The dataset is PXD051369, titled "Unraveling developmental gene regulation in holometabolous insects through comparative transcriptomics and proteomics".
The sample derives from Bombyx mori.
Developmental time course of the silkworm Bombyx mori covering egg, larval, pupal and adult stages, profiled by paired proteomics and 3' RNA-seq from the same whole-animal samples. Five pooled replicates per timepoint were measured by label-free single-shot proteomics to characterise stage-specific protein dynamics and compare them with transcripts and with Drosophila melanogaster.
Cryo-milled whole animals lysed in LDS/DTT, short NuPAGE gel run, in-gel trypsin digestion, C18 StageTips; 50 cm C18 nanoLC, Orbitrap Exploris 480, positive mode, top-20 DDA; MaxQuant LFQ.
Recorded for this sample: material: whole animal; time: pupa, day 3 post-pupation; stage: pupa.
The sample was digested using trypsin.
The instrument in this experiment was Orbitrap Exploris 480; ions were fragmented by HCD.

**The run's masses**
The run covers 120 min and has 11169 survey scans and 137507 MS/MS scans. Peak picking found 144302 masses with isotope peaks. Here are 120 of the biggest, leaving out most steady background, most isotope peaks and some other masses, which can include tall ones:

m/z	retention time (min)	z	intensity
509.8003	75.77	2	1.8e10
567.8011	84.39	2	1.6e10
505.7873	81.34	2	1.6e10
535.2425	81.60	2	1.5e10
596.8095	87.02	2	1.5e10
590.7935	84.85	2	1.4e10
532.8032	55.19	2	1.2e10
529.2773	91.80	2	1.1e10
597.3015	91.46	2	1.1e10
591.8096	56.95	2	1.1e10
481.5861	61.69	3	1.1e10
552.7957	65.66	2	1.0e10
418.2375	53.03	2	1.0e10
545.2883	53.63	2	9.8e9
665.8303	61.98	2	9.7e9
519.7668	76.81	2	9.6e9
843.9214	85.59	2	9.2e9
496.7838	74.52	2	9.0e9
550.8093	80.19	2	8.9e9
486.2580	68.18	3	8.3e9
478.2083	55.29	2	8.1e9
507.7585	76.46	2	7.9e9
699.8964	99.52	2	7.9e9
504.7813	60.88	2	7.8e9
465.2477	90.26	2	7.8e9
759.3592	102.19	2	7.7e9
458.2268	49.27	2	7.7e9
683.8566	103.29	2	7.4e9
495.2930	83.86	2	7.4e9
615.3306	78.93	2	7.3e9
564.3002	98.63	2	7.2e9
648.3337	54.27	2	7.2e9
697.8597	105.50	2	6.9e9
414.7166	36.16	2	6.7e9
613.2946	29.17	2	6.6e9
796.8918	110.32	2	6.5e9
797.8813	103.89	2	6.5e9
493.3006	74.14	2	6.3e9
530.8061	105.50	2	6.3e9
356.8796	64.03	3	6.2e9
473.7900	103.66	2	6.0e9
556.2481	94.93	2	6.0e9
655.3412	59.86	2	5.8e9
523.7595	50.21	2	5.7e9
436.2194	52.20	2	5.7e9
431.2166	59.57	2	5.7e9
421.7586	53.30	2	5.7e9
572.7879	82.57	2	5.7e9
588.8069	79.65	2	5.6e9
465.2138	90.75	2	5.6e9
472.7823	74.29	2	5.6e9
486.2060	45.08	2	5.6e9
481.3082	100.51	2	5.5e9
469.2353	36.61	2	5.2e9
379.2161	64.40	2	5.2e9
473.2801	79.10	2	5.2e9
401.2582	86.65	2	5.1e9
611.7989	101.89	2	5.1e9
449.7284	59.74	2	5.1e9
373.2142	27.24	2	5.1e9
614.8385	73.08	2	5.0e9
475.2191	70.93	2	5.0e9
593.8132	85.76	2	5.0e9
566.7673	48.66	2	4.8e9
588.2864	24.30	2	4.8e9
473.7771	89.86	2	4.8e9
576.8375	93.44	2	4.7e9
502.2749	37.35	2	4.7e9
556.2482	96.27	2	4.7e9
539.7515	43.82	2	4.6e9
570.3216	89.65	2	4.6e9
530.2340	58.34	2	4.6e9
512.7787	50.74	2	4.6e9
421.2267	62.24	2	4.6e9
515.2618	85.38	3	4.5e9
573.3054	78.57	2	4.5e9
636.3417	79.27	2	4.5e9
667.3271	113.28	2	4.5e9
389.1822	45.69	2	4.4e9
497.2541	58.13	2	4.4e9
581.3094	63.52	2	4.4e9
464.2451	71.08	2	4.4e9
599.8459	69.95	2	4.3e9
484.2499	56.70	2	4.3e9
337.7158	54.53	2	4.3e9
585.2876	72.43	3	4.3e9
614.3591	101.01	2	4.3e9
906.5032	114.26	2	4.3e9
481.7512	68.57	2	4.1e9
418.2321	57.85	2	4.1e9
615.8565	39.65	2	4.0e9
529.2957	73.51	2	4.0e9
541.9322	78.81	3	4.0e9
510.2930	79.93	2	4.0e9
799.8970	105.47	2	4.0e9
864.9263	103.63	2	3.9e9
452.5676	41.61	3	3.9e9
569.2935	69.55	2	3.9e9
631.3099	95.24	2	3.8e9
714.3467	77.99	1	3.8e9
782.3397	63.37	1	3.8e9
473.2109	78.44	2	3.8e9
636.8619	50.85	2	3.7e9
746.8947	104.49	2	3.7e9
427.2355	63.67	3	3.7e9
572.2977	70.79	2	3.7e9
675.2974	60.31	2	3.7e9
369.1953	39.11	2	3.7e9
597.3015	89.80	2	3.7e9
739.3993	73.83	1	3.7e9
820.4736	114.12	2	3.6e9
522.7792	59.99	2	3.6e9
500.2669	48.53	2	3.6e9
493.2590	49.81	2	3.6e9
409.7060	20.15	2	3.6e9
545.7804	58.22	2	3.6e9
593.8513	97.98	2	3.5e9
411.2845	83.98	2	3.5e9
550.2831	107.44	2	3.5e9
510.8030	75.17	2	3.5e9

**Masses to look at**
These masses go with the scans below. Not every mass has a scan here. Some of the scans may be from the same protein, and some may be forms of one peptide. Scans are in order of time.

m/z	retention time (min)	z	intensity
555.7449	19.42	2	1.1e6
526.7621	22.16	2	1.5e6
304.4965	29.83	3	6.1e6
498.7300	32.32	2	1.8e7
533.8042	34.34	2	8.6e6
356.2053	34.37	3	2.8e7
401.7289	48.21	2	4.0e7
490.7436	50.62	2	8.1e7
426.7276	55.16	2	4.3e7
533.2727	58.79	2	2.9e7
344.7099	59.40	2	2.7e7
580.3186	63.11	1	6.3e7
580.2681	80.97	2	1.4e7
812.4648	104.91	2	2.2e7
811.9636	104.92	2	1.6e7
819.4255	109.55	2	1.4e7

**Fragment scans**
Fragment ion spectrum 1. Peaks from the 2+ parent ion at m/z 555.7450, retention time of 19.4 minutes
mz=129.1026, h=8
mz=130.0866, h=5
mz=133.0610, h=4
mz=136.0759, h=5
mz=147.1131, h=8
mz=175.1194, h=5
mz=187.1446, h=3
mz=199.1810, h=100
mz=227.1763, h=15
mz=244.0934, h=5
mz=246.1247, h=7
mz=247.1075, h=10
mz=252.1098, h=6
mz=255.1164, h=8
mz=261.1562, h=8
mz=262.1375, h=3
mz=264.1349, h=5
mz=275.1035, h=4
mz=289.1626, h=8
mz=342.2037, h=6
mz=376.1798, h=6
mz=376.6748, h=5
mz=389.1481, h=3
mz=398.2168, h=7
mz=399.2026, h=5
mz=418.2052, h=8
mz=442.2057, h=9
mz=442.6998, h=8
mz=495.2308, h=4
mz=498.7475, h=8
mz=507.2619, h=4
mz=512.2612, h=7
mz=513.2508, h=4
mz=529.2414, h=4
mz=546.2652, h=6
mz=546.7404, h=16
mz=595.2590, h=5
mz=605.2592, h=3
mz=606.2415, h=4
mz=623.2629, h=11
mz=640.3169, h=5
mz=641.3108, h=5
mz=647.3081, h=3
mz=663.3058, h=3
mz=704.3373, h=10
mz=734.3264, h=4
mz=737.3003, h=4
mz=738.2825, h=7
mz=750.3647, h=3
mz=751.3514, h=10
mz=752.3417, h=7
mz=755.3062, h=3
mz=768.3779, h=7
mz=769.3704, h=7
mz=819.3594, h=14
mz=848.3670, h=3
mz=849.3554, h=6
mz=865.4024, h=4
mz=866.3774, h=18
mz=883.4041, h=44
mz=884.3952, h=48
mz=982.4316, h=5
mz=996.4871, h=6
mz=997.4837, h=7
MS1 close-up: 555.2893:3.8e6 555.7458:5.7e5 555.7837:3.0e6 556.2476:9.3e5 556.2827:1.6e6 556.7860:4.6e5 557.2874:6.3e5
Best hit: QYDGTQEGGR 0.99
Labelled peaks: prec-H2O++ 546.7404; y8 819.3594; y7 704.3373; y3 289.1626; y4 418.2052; y5 546.2652; a2 264.1349; imm(Y) 136.0759; y9 982.4316; y1 175.1194; b2-NH3 275.1035; y5-NH3 529.2414; b3-H2O 389.1481; y6 647.3081
Further peaks fit a co-eluting peptide: LIDQQNHNK/2 at m/z 555.29, with y1 147.1131; b2 227.1763; y2 261.1562; b3 342.2037; y3 398.2168; y4 512.2612; y5 640.3169; y6 768.3779; y7 883.4041; y8 996.4871

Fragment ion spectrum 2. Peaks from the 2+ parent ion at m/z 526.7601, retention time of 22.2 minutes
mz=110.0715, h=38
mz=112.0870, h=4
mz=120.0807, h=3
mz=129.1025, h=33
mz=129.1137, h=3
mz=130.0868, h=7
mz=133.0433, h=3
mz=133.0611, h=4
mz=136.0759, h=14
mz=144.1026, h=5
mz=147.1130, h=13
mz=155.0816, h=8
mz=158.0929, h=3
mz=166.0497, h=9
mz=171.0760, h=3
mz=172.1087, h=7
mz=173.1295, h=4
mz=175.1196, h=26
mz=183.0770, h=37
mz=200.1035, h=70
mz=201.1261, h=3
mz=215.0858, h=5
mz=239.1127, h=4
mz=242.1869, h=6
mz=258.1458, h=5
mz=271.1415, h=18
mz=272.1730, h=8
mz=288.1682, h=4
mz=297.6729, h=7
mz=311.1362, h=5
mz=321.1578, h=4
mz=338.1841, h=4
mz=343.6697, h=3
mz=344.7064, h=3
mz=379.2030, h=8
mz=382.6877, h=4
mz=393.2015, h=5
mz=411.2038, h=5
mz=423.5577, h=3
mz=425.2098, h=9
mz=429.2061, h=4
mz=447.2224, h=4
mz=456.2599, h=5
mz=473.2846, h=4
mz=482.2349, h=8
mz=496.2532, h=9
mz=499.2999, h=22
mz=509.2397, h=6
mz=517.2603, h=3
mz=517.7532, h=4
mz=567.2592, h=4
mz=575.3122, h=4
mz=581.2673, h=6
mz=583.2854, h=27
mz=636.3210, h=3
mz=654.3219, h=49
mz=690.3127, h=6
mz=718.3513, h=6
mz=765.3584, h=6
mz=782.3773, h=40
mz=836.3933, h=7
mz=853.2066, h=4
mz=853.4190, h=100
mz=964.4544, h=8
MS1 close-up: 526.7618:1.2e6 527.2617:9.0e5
Best hit: AQAQASASYR 0.99
Labelled peaks: y8 853.4190; b2 200.1035; y6 654.3219; y7 782.3773; b2-NH3 183.0770; y5 583.2854; y1 175.1196; b3 271.1415; imm(Y) 136.0759; y4 496.2532; y9-H2O++ 482.2349; y9-NH3 964.4544; y8-NH3 836.3933; a2 172.1087; y7-NH3 765.3584; imm(R-NH3) 112.0870; y2 338.1841; y7-H2O++ 382.6877; y2-NH3 321.1578; prec-H2O++ 517.7532; imm(R) 129.1137; y1-NH3 158.0929

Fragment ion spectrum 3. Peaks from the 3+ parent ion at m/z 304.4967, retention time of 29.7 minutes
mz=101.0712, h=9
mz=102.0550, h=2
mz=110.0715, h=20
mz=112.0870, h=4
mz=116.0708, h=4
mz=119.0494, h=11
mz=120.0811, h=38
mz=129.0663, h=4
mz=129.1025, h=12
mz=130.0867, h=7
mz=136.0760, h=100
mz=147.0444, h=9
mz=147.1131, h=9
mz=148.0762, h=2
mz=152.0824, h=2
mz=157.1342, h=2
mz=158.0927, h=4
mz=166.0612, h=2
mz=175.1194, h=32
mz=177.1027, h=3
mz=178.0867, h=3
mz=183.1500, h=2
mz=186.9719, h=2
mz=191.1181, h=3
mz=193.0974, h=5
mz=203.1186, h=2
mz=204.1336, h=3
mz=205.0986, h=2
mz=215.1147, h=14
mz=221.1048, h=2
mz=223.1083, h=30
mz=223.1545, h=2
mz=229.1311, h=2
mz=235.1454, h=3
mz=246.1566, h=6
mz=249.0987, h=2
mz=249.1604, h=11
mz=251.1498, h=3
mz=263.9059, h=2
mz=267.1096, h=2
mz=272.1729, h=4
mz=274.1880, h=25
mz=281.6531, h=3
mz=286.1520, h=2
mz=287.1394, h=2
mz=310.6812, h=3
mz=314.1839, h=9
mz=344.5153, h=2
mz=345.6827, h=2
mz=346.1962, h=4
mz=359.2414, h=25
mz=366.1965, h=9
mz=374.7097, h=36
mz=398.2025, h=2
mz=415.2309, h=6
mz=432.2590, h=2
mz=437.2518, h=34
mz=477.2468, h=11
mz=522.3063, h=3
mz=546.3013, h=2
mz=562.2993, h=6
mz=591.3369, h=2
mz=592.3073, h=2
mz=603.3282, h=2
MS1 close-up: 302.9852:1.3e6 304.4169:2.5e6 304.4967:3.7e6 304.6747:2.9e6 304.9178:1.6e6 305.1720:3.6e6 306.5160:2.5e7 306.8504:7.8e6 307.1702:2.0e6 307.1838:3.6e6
Best hit: no reliable match

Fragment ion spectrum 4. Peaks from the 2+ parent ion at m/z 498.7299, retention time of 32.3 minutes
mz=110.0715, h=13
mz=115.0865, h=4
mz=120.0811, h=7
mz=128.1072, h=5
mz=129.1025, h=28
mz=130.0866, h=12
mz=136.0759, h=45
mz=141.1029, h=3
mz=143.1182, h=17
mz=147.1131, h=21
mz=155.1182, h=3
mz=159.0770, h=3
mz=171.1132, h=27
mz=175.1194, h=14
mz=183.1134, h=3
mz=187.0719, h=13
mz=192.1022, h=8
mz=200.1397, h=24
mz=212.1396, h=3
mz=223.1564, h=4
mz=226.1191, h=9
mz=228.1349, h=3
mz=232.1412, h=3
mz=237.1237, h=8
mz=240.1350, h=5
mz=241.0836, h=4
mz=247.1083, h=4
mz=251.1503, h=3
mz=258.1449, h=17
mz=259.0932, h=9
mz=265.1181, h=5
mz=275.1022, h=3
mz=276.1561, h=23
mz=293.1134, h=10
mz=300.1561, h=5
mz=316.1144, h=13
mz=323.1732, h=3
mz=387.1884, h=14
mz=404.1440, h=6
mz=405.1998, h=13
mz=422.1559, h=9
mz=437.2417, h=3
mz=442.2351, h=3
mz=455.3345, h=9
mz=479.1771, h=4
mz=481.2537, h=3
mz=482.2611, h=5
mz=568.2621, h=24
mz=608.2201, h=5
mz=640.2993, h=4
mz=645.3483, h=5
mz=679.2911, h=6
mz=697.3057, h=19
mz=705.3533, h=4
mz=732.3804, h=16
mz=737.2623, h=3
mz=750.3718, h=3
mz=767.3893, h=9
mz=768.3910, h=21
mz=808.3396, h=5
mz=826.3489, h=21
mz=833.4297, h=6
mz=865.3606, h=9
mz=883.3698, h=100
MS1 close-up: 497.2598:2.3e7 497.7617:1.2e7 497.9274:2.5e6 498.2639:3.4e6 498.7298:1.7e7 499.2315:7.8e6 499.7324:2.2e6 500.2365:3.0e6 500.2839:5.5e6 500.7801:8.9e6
Best hit: LGEEYEEK 0.99
Labelled peaks: y7 883.3698; imm(Y) 136.0759; y1-H2O 129.1025; b2 171.1132; y4 568.2621; y2 276.1561; y1 147.1131; y6 826.3489; y5 697.3057; a2 143.1182; y2-H2O 258.1449; y3-H2O 387.1884; internal GE 187.0719; internal GEE 316.1144; y3 405.1998; y1-NH3 130.0866; internal EY 293.1134; y7-H2O 865.3606; internal EEY 422.1559; internal EE 259.0932; internal EEY-H2O 404.1440; y5-H2O 679.2911; y6-H2O 808.3396; internal EY-CO 265.1181; b3 300.1561; internal EE-H2O 241.0836; internal GEEY 479.1771; internal GE-CO 159.0770; internal EY-H2O 275.1022

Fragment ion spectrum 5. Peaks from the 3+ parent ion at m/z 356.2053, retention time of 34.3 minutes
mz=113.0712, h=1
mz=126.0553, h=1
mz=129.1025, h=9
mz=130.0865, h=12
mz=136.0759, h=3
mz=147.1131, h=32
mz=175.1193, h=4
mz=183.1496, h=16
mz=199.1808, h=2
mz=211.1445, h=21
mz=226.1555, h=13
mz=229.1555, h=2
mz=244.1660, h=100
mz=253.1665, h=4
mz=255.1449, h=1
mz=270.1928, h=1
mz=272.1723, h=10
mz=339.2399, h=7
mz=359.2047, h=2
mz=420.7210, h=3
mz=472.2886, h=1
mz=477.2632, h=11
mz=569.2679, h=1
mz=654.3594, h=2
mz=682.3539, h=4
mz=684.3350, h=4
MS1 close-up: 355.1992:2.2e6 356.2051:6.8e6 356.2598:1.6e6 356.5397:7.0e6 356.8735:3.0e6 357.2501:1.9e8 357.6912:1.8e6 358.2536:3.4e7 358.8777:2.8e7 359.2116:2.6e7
Best hit: LLRPGEEPR 0.90
Labelled peaks: y8++ 477.2632; y2 272.1723; y6 684.3350; y1 175.1193; y7++ 420.7210; a2 199.1808; y2-NH3 255.1449; y5-H2O 569.2679

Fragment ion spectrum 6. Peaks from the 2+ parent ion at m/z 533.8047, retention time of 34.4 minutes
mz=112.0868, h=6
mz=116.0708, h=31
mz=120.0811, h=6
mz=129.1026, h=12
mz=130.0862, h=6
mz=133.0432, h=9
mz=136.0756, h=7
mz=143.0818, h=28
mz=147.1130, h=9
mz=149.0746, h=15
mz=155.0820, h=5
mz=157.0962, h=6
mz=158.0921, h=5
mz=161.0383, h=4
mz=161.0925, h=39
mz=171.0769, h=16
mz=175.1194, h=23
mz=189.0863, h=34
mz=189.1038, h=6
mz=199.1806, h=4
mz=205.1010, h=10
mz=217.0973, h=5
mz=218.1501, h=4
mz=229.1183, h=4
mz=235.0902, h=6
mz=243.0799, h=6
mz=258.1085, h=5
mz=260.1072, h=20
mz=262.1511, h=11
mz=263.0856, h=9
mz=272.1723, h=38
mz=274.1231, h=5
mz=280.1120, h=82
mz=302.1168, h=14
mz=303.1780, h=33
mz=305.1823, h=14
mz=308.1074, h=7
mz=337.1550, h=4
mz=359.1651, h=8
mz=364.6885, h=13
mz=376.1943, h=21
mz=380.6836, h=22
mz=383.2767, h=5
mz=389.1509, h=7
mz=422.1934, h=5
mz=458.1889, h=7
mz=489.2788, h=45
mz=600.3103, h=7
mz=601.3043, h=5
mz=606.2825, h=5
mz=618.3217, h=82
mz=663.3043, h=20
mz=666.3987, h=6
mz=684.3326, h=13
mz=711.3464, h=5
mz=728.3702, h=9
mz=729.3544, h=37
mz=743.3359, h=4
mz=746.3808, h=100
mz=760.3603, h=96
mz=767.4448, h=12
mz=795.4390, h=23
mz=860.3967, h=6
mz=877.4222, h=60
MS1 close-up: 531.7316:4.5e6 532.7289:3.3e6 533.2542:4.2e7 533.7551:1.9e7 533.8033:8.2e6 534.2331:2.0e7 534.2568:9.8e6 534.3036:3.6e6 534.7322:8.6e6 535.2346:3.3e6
Same neutral mass as scan 5, in a different charge state and at about the same time. The peaks in common include that scan's y1, y2 and y6.
Best hit: LLRPGEEPR 0.90
Labelled peaks: y2 272.1723; y1 175.1194; b7 795.4390; y6 684.3326; a7 767.4448; b6 666.3987; imm(R-NH3) 112.0868; y1-NH3 158.0921; b3 383.2767; a2 199.1806
Further peaks fit a co-eluting peptide: STMQELNSR/2 at m/z 533.25, with b2 189.0863; y2 262.1511; y3 376.1943; y4 489.2788; y5 618.3217; y6 746.3808; y7 877.4222

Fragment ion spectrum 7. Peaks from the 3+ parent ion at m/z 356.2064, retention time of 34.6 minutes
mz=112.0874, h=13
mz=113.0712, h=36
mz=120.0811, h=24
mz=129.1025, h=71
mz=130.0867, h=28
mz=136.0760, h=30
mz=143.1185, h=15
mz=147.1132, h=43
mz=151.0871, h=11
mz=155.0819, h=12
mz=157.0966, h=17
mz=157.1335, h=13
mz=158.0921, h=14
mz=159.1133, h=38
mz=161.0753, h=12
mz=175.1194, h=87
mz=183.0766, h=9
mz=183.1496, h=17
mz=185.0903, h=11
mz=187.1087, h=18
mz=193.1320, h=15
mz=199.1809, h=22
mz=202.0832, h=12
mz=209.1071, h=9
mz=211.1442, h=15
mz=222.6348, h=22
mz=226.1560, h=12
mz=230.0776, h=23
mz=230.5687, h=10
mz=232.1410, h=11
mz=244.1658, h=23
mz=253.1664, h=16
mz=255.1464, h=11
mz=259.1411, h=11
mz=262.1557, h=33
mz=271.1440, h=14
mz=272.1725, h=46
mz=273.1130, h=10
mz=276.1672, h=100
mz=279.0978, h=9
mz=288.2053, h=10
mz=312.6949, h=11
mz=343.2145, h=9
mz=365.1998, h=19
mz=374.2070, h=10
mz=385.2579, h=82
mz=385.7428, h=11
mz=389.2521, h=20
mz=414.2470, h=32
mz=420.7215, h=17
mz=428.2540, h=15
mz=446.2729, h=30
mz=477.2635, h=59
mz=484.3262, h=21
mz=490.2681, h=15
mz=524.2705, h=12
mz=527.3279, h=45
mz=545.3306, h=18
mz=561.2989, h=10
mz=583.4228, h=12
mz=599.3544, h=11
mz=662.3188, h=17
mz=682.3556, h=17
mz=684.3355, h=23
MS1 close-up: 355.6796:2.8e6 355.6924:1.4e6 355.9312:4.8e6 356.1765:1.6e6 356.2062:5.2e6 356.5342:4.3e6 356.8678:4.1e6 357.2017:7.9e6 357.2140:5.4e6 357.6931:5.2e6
Same neutral mass as scan 6, at another charge and at about the same time. The peaks in common include that scan's y1, y2 and y6.
Best hit: LLRPGEEPR 0.99
Labelled peaks: y1 175.1194; y8++ 477.2635; y2 272.1725; y6 684.3355; a2 199.1809; y7++ 420.7215; y1-NH3 158.0921; imm(R-NH3) 112.0874; y2-NH3 255.1464

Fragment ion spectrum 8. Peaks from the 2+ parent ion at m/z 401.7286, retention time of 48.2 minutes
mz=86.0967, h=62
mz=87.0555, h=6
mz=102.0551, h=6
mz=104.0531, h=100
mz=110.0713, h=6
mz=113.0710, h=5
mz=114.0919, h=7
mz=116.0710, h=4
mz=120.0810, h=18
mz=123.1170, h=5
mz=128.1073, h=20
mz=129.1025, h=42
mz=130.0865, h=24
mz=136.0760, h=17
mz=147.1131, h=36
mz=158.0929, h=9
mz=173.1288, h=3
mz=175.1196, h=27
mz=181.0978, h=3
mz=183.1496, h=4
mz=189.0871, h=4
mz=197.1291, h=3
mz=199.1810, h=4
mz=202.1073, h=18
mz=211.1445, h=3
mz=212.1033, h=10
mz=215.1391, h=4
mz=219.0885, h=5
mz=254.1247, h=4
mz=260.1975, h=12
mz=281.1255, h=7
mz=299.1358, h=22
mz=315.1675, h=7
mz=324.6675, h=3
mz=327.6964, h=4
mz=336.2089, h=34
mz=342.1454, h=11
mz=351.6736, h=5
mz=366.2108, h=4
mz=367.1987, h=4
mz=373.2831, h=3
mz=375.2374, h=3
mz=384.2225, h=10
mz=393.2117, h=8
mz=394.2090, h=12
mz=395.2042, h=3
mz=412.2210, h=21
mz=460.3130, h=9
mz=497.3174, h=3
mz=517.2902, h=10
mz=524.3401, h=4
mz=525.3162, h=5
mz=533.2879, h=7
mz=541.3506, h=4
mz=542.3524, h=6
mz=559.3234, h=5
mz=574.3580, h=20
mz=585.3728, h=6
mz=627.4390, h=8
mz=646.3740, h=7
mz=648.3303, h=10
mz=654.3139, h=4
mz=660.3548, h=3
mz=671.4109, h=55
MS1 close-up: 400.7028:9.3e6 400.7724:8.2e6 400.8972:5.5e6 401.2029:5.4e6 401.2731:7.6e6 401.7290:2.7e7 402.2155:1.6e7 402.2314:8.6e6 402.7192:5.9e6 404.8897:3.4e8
Best hit: MPNSIIK 0.99
Labelled peaks: imm(M) 104.0531; imm(L/I) 86.0967; y6 671.4109; y1-H2O 129.1025; y1 147.1131; y6++ 336.2089; y1-NH3 130.0865; internal PNS 299.1358; internal PNSI 412.2210; y5 574.3580; y2 260.1975; internal PN 212.1033; y4 460.3130; prec-NH3++ 393.2117; internal NSI 315.1675; internal PNS-H2O 281.1255; imm(N) 87.0555; y6-NH3++ 327.6964; y3 373.2831

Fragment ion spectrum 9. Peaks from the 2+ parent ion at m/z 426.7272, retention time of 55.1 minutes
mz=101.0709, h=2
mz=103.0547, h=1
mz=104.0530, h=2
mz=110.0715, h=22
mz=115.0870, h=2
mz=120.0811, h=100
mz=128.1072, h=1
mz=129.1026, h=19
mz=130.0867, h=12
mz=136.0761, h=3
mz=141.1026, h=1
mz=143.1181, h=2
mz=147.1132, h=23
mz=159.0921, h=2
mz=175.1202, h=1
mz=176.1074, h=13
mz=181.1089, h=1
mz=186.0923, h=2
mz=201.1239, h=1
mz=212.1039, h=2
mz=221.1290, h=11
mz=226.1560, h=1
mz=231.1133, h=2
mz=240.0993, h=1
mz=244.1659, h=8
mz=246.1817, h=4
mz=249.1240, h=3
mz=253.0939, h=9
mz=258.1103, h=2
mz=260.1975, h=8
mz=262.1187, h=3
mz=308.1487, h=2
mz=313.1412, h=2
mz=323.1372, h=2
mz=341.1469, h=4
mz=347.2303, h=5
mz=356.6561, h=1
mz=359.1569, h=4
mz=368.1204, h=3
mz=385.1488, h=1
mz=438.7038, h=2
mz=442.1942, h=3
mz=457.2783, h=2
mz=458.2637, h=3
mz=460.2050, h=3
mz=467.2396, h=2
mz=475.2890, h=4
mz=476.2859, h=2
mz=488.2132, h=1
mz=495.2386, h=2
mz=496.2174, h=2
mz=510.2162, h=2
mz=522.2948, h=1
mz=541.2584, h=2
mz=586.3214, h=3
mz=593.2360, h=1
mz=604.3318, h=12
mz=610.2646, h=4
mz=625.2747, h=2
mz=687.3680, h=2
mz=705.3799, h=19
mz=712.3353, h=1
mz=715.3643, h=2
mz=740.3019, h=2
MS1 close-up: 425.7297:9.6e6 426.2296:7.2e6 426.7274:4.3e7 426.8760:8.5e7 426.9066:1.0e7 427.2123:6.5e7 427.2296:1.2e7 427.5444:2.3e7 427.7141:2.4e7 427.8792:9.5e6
Best hit: not identified

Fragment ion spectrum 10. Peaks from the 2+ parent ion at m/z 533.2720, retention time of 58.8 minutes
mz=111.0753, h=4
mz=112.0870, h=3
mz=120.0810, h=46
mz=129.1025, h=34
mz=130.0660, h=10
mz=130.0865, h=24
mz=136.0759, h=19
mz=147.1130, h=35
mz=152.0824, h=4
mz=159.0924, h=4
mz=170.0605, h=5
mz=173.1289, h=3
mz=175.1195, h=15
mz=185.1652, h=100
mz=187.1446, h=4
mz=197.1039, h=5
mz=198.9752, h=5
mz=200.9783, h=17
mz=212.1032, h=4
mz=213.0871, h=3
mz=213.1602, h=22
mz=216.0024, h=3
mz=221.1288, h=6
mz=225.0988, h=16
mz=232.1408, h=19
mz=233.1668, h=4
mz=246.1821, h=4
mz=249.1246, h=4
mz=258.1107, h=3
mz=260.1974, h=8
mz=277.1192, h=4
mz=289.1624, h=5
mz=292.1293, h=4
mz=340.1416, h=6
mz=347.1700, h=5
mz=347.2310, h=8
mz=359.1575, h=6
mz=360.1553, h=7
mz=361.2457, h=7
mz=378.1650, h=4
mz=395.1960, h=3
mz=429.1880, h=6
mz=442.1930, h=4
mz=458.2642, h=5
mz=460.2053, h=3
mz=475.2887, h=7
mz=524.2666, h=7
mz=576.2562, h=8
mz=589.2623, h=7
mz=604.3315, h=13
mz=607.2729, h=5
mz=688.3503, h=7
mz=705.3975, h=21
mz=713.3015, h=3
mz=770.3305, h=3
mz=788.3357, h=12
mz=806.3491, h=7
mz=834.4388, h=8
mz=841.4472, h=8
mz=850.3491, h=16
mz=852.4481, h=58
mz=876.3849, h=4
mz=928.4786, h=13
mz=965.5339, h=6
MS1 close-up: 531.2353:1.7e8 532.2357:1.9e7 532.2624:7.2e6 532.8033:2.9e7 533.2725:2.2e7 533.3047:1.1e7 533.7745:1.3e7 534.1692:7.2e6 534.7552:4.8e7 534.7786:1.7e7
Best hit: HSGFFETLK 0.99
Labelled peaks: imm(F) 120.0810; y1 147.1130; y1-H2O 129.1025; y1-NH3 130.0865; b2 225.0988; y8 928.4786; b7-H2O 788.3357; y7 841.4472; y2 260.1974; b5 576.2562; y3 361.2457; prec-H2O++ 524.2666; internal FET-H2O 360.1553; b7 806.3491; b4 429.1880; a2 197.1039; internal SGF 292.1293; internal FET 378.1650
Further peaks fit a co-eluting peptide: VIFTEQTVK/2 at m/z 532.80, with b2 213.1602; y2 246.1821; y3 347.2310; y4 475.2887; y5 604.3315; y7 852.4481; y8 965.5339

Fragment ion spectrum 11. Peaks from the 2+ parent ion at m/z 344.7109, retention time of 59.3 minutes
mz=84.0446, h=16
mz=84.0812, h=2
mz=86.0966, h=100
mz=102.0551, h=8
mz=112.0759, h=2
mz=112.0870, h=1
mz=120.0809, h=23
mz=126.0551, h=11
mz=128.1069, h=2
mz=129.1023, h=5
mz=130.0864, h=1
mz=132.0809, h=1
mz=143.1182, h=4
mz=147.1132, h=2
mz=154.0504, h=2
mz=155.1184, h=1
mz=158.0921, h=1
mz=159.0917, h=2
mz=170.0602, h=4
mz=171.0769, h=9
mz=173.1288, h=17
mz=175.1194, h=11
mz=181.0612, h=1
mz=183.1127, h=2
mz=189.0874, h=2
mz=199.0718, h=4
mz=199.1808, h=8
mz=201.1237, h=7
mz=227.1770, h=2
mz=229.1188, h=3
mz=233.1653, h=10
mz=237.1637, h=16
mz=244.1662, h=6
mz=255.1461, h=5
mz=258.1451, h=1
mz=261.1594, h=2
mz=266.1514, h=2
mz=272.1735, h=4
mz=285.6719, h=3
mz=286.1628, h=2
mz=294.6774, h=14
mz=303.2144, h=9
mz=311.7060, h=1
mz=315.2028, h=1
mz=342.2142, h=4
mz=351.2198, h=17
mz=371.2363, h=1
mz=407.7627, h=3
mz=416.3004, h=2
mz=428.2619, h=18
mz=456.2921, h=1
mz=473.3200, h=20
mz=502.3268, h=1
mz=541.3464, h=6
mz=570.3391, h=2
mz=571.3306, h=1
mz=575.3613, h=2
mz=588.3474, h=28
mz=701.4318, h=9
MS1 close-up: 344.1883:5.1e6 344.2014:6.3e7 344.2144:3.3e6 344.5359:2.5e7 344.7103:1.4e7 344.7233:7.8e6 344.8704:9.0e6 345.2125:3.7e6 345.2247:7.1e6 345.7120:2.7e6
Best hit: no reliable match

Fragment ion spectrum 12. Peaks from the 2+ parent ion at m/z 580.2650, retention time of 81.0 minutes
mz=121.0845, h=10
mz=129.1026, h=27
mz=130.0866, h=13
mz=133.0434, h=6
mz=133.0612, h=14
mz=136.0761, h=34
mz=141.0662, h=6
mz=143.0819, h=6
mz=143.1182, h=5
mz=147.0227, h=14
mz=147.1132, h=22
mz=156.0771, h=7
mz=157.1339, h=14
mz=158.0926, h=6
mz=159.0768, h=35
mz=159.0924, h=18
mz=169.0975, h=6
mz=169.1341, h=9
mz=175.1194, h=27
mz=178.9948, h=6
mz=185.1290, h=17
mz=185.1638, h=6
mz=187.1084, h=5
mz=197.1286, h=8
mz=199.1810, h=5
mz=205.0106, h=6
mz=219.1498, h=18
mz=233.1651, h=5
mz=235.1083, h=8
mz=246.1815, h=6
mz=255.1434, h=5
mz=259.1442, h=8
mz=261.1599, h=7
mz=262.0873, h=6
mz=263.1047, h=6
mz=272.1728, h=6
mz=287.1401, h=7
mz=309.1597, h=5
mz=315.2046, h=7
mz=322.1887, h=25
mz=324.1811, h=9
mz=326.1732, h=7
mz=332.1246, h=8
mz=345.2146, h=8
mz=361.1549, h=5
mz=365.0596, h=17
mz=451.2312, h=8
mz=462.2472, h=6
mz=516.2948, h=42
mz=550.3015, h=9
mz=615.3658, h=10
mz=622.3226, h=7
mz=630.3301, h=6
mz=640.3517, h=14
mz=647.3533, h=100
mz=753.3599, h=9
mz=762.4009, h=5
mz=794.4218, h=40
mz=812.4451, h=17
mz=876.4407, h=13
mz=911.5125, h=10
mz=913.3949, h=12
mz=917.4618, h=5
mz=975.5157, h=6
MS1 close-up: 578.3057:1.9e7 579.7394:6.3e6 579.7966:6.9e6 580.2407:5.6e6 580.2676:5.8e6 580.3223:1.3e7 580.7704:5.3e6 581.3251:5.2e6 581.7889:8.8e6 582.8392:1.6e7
Best hit: VFC(cam)MFNDVK 0.90
Labelled peaks: y1-H2O 129.1026; y1 147.1132; a2 219.1498; y1-NH3 130.0866; y7 913.3949; y6 753.3599; y5 622.3226; imm(C(cam)) 133.0434; y2 246.1815

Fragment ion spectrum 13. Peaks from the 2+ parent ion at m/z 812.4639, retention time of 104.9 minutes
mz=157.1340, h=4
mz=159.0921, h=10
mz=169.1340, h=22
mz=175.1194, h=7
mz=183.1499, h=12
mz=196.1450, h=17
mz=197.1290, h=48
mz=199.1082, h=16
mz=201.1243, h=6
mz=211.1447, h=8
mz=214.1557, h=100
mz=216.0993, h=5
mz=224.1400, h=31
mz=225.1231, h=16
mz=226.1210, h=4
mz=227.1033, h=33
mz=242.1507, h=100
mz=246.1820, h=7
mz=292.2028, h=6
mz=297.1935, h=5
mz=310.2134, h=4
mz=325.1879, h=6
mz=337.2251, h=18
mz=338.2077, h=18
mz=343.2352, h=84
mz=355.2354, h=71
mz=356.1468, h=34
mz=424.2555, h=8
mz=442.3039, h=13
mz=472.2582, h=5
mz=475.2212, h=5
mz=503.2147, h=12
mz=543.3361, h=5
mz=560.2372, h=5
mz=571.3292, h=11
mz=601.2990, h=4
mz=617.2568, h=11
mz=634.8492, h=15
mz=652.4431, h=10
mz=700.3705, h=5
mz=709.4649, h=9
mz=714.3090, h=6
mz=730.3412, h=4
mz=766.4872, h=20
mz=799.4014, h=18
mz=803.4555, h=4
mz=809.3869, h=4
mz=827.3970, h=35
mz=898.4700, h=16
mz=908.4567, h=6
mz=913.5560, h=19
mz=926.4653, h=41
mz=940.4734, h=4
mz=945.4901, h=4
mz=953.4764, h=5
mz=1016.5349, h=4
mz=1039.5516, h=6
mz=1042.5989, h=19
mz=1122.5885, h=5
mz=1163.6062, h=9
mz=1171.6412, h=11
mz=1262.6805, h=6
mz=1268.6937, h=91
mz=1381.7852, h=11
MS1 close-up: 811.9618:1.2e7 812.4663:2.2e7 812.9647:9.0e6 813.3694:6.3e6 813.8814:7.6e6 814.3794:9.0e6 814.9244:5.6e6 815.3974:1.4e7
Best hit: QLLPEEFGGPIVPVK with an M+1 precursor 0.99
Labelled peaks: b2 242.1507; a2 214.1557; y12 1268.6937; y3 343.2352; b3 355.2354; internal VP 197.1290; internal PEE 356.1468; internal PE 227.1033; b2-H2O 224.1400; internal VP-CO 169.1340; y8 766.4872; y10 1042.5989; y9 913.5560; b3-NH3 338.2077; b3-H2O 337.2251; b2-NH3 225.1231; internal PE-CO 199.1082; y12++ 634.8492; y4 442.3039; internal LP-CO 183.1499; internal PEEF 503.2147; y11 1171.6412; internal PEEFGG 617.2568; y13 1381.7852; y6 652.4431; y7 709.4649; b11-H2O 1163.6062; internal LP 211.1447; y2 246.1820; b12-H2O 1262.6805; internal GGPI 325.1879; b9-H2O 953.4764; internal PEEFG 560.2372; internal PIV 310.2134; prec-NH3++ 803.4555

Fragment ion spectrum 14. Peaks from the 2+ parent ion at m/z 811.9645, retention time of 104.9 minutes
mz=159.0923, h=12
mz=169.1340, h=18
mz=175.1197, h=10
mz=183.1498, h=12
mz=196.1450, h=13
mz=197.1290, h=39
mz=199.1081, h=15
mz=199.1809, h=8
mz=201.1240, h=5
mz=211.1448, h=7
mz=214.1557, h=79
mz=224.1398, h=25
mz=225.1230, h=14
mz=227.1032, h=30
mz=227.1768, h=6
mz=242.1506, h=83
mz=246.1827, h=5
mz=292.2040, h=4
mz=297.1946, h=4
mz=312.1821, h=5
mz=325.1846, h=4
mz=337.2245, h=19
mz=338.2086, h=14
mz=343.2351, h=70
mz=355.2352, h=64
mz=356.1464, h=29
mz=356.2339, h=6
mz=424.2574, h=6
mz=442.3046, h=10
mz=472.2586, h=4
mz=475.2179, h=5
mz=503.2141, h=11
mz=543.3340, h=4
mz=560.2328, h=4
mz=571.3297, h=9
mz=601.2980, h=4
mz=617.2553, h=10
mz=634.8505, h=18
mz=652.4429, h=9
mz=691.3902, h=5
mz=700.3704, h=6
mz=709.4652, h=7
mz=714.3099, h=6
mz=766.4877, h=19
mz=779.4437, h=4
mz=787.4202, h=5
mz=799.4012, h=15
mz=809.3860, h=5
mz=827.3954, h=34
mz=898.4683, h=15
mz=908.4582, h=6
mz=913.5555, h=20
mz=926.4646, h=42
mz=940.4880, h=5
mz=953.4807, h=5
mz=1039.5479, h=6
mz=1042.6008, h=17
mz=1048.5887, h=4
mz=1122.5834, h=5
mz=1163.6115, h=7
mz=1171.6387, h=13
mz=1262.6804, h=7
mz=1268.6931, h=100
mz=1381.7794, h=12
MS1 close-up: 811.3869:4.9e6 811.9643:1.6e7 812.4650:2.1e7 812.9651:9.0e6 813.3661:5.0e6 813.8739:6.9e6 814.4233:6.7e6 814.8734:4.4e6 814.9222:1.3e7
Best hit: QLLPEEFGGPIVPVK 0.99
Labelled peaks: y12 1268.6931; b2 242.1506; a2 214.1557; y3 343.2351; b3 355.2352; internal VP 197.1290; internal PE 227.1032; internal PEE 356.1464; b2-H2O 224.1398; y9 913.5555; b3-H2O 337.2245; y8 766.4877; internal VP-CO 169.1340; y12++ 634.8505; y10 1042.6008; internal PE-CO 199.1081; b3-NH3 338.2086; b2-NH3 225.1230; y11 1171.6387; internal LP-CO 183.1498; y13 1381.7794; internal PEEF 503.2141; internal PEEFGG 617.2553; y4 442.3046; y6 652.4429; internal LL-CO 199.1809; internal LP 211.1448; y7 709.4652; b12-H2O 1262.6804; b11-H2O 1163.6115; internal LL 227.1768; y2 246.1827; y13++ 691.3902; b9-H2O 953.4807

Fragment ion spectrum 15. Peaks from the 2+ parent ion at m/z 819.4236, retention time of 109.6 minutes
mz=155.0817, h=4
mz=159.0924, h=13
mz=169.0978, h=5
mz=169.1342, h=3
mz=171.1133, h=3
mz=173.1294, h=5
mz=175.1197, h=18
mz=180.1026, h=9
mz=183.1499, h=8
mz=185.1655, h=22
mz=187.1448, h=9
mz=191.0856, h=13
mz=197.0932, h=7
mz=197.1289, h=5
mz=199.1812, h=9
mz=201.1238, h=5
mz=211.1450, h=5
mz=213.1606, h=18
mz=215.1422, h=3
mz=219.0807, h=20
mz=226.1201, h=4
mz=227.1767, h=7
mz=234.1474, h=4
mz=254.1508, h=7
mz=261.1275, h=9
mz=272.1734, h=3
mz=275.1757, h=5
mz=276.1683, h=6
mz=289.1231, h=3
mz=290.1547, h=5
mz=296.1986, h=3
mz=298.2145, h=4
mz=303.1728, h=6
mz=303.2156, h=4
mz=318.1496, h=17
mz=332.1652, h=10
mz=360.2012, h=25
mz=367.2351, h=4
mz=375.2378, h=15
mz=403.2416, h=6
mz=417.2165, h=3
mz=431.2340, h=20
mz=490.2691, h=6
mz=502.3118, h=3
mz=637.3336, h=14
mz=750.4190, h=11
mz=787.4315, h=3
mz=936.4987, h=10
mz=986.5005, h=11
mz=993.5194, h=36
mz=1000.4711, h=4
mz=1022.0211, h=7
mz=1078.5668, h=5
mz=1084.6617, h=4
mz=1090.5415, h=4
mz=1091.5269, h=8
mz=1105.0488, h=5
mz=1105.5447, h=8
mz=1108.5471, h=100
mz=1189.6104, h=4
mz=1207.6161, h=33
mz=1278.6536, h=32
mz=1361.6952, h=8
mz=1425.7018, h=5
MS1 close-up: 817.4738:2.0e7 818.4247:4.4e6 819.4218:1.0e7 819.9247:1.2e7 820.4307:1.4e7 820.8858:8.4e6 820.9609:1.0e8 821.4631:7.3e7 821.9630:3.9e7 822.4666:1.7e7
Best hit: VLM(ox)AVN(deam)GWIFDVTR 0.99
Labelled peaks: y9 1108.5471; y8 993.5194; y10 1207.6161; y11 1278.6536; b3 360.2012; a2 185.1655; b4 431.2340; internal M(ox)A 219.0807; b2 213.1606; y1 175.1197; internal M(ox)AV 318.1496; y3 375.2378; y5 637.3336; imm(W) 159.0924; internal M(ox)A-CO 191.0856; y6 750.4190; y7 936.4987; internal LM(ox)A 332.1652; internal LM(ox) 261.1275; y9-NH3 1091.5269; y12-CH4SO 1361.6952; y2 276.1683; y4 490.2691; a4 403.2416; y12 1425.7018; internal VT 201.1238; internal VT-CO 173.1294; y9-H2O 1090.5415; b4-CH4SO 367.2351; y10-H2O 1189.6104; internal AV 171.1133; b3-CH4SO 296.1986; prec-CH4SO++ 787.4315

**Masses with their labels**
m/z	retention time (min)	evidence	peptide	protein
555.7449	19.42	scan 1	QYDGTQEGGR	Progesterone membrane binding protein (Q2F5N3)
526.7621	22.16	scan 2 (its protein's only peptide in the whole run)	AQAQASASYR	BmorCPR17 (rests on one peptide)
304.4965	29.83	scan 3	unassigned	-
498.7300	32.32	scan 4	LGEEYEEK	Lipocalin/cytosolic fatty-acid binding domain-containing protein (A0A8R1WQ37)
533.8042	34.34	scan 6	LLRPGEEPR	Progesterone membrane binding protein (Q2F5N3)
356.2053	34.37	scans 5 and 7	LLRPGEEPR	Progesterone membrane binding protein (Q2F5N3)
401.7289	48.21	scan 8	MPNSIIK	Lipocalin/cytosolic fatty-acid binding domain-containing protein (A0A8R1WQ37)
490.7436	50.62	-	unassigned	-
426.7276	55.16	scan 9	unassigned	-
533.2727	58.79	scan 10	HSGFFETLK	Progesterone membrane binding protein (Q2F5N3)
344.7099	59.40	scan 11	unassigned	-
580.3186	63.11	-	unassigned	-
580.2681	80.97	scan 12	VFC(cam)MFNDVK	CRAL-TRIO domain-containing protein (A0A8R1WIK2)
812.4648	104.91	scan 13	QLLPEEFGGPIVPVK with an M+1 precursor	CRAL-TRIO domain-containing protein (A0A8R1WIK2)
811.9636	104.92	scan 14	QLLPEEFGGPIVPVK	CRAL-TRIO domain-containing protein (A0A8R1WIK2)
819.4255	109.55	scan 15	VLM(ox)AVN(deam)GWIFDVTR	Progesterone membrane binding protein (Q2F5N3)

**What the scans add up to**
- Scans 1, 5, 6, 7, 10 and 15: 4 peptides of Progesterone membrane binding protein (692962, Q2F5N3). These scans cover residues 14-22, 75-98 and 164-172 of its 226 residues.
- Scans 4 and 8: 2 peptides of Lipocalin/cytosolic fatty-acid binding domain-containing protein (A0A8R1WQ37). These scans cover residues 66-80 of its 136 residues.
- Scans 12, 13 and 14: 2 peptides of CRAL-TRIO domain-containing protein (101741307, A0A8R1WIK2). These scans cover residues 131-139 and 231-245 of its 298 residues.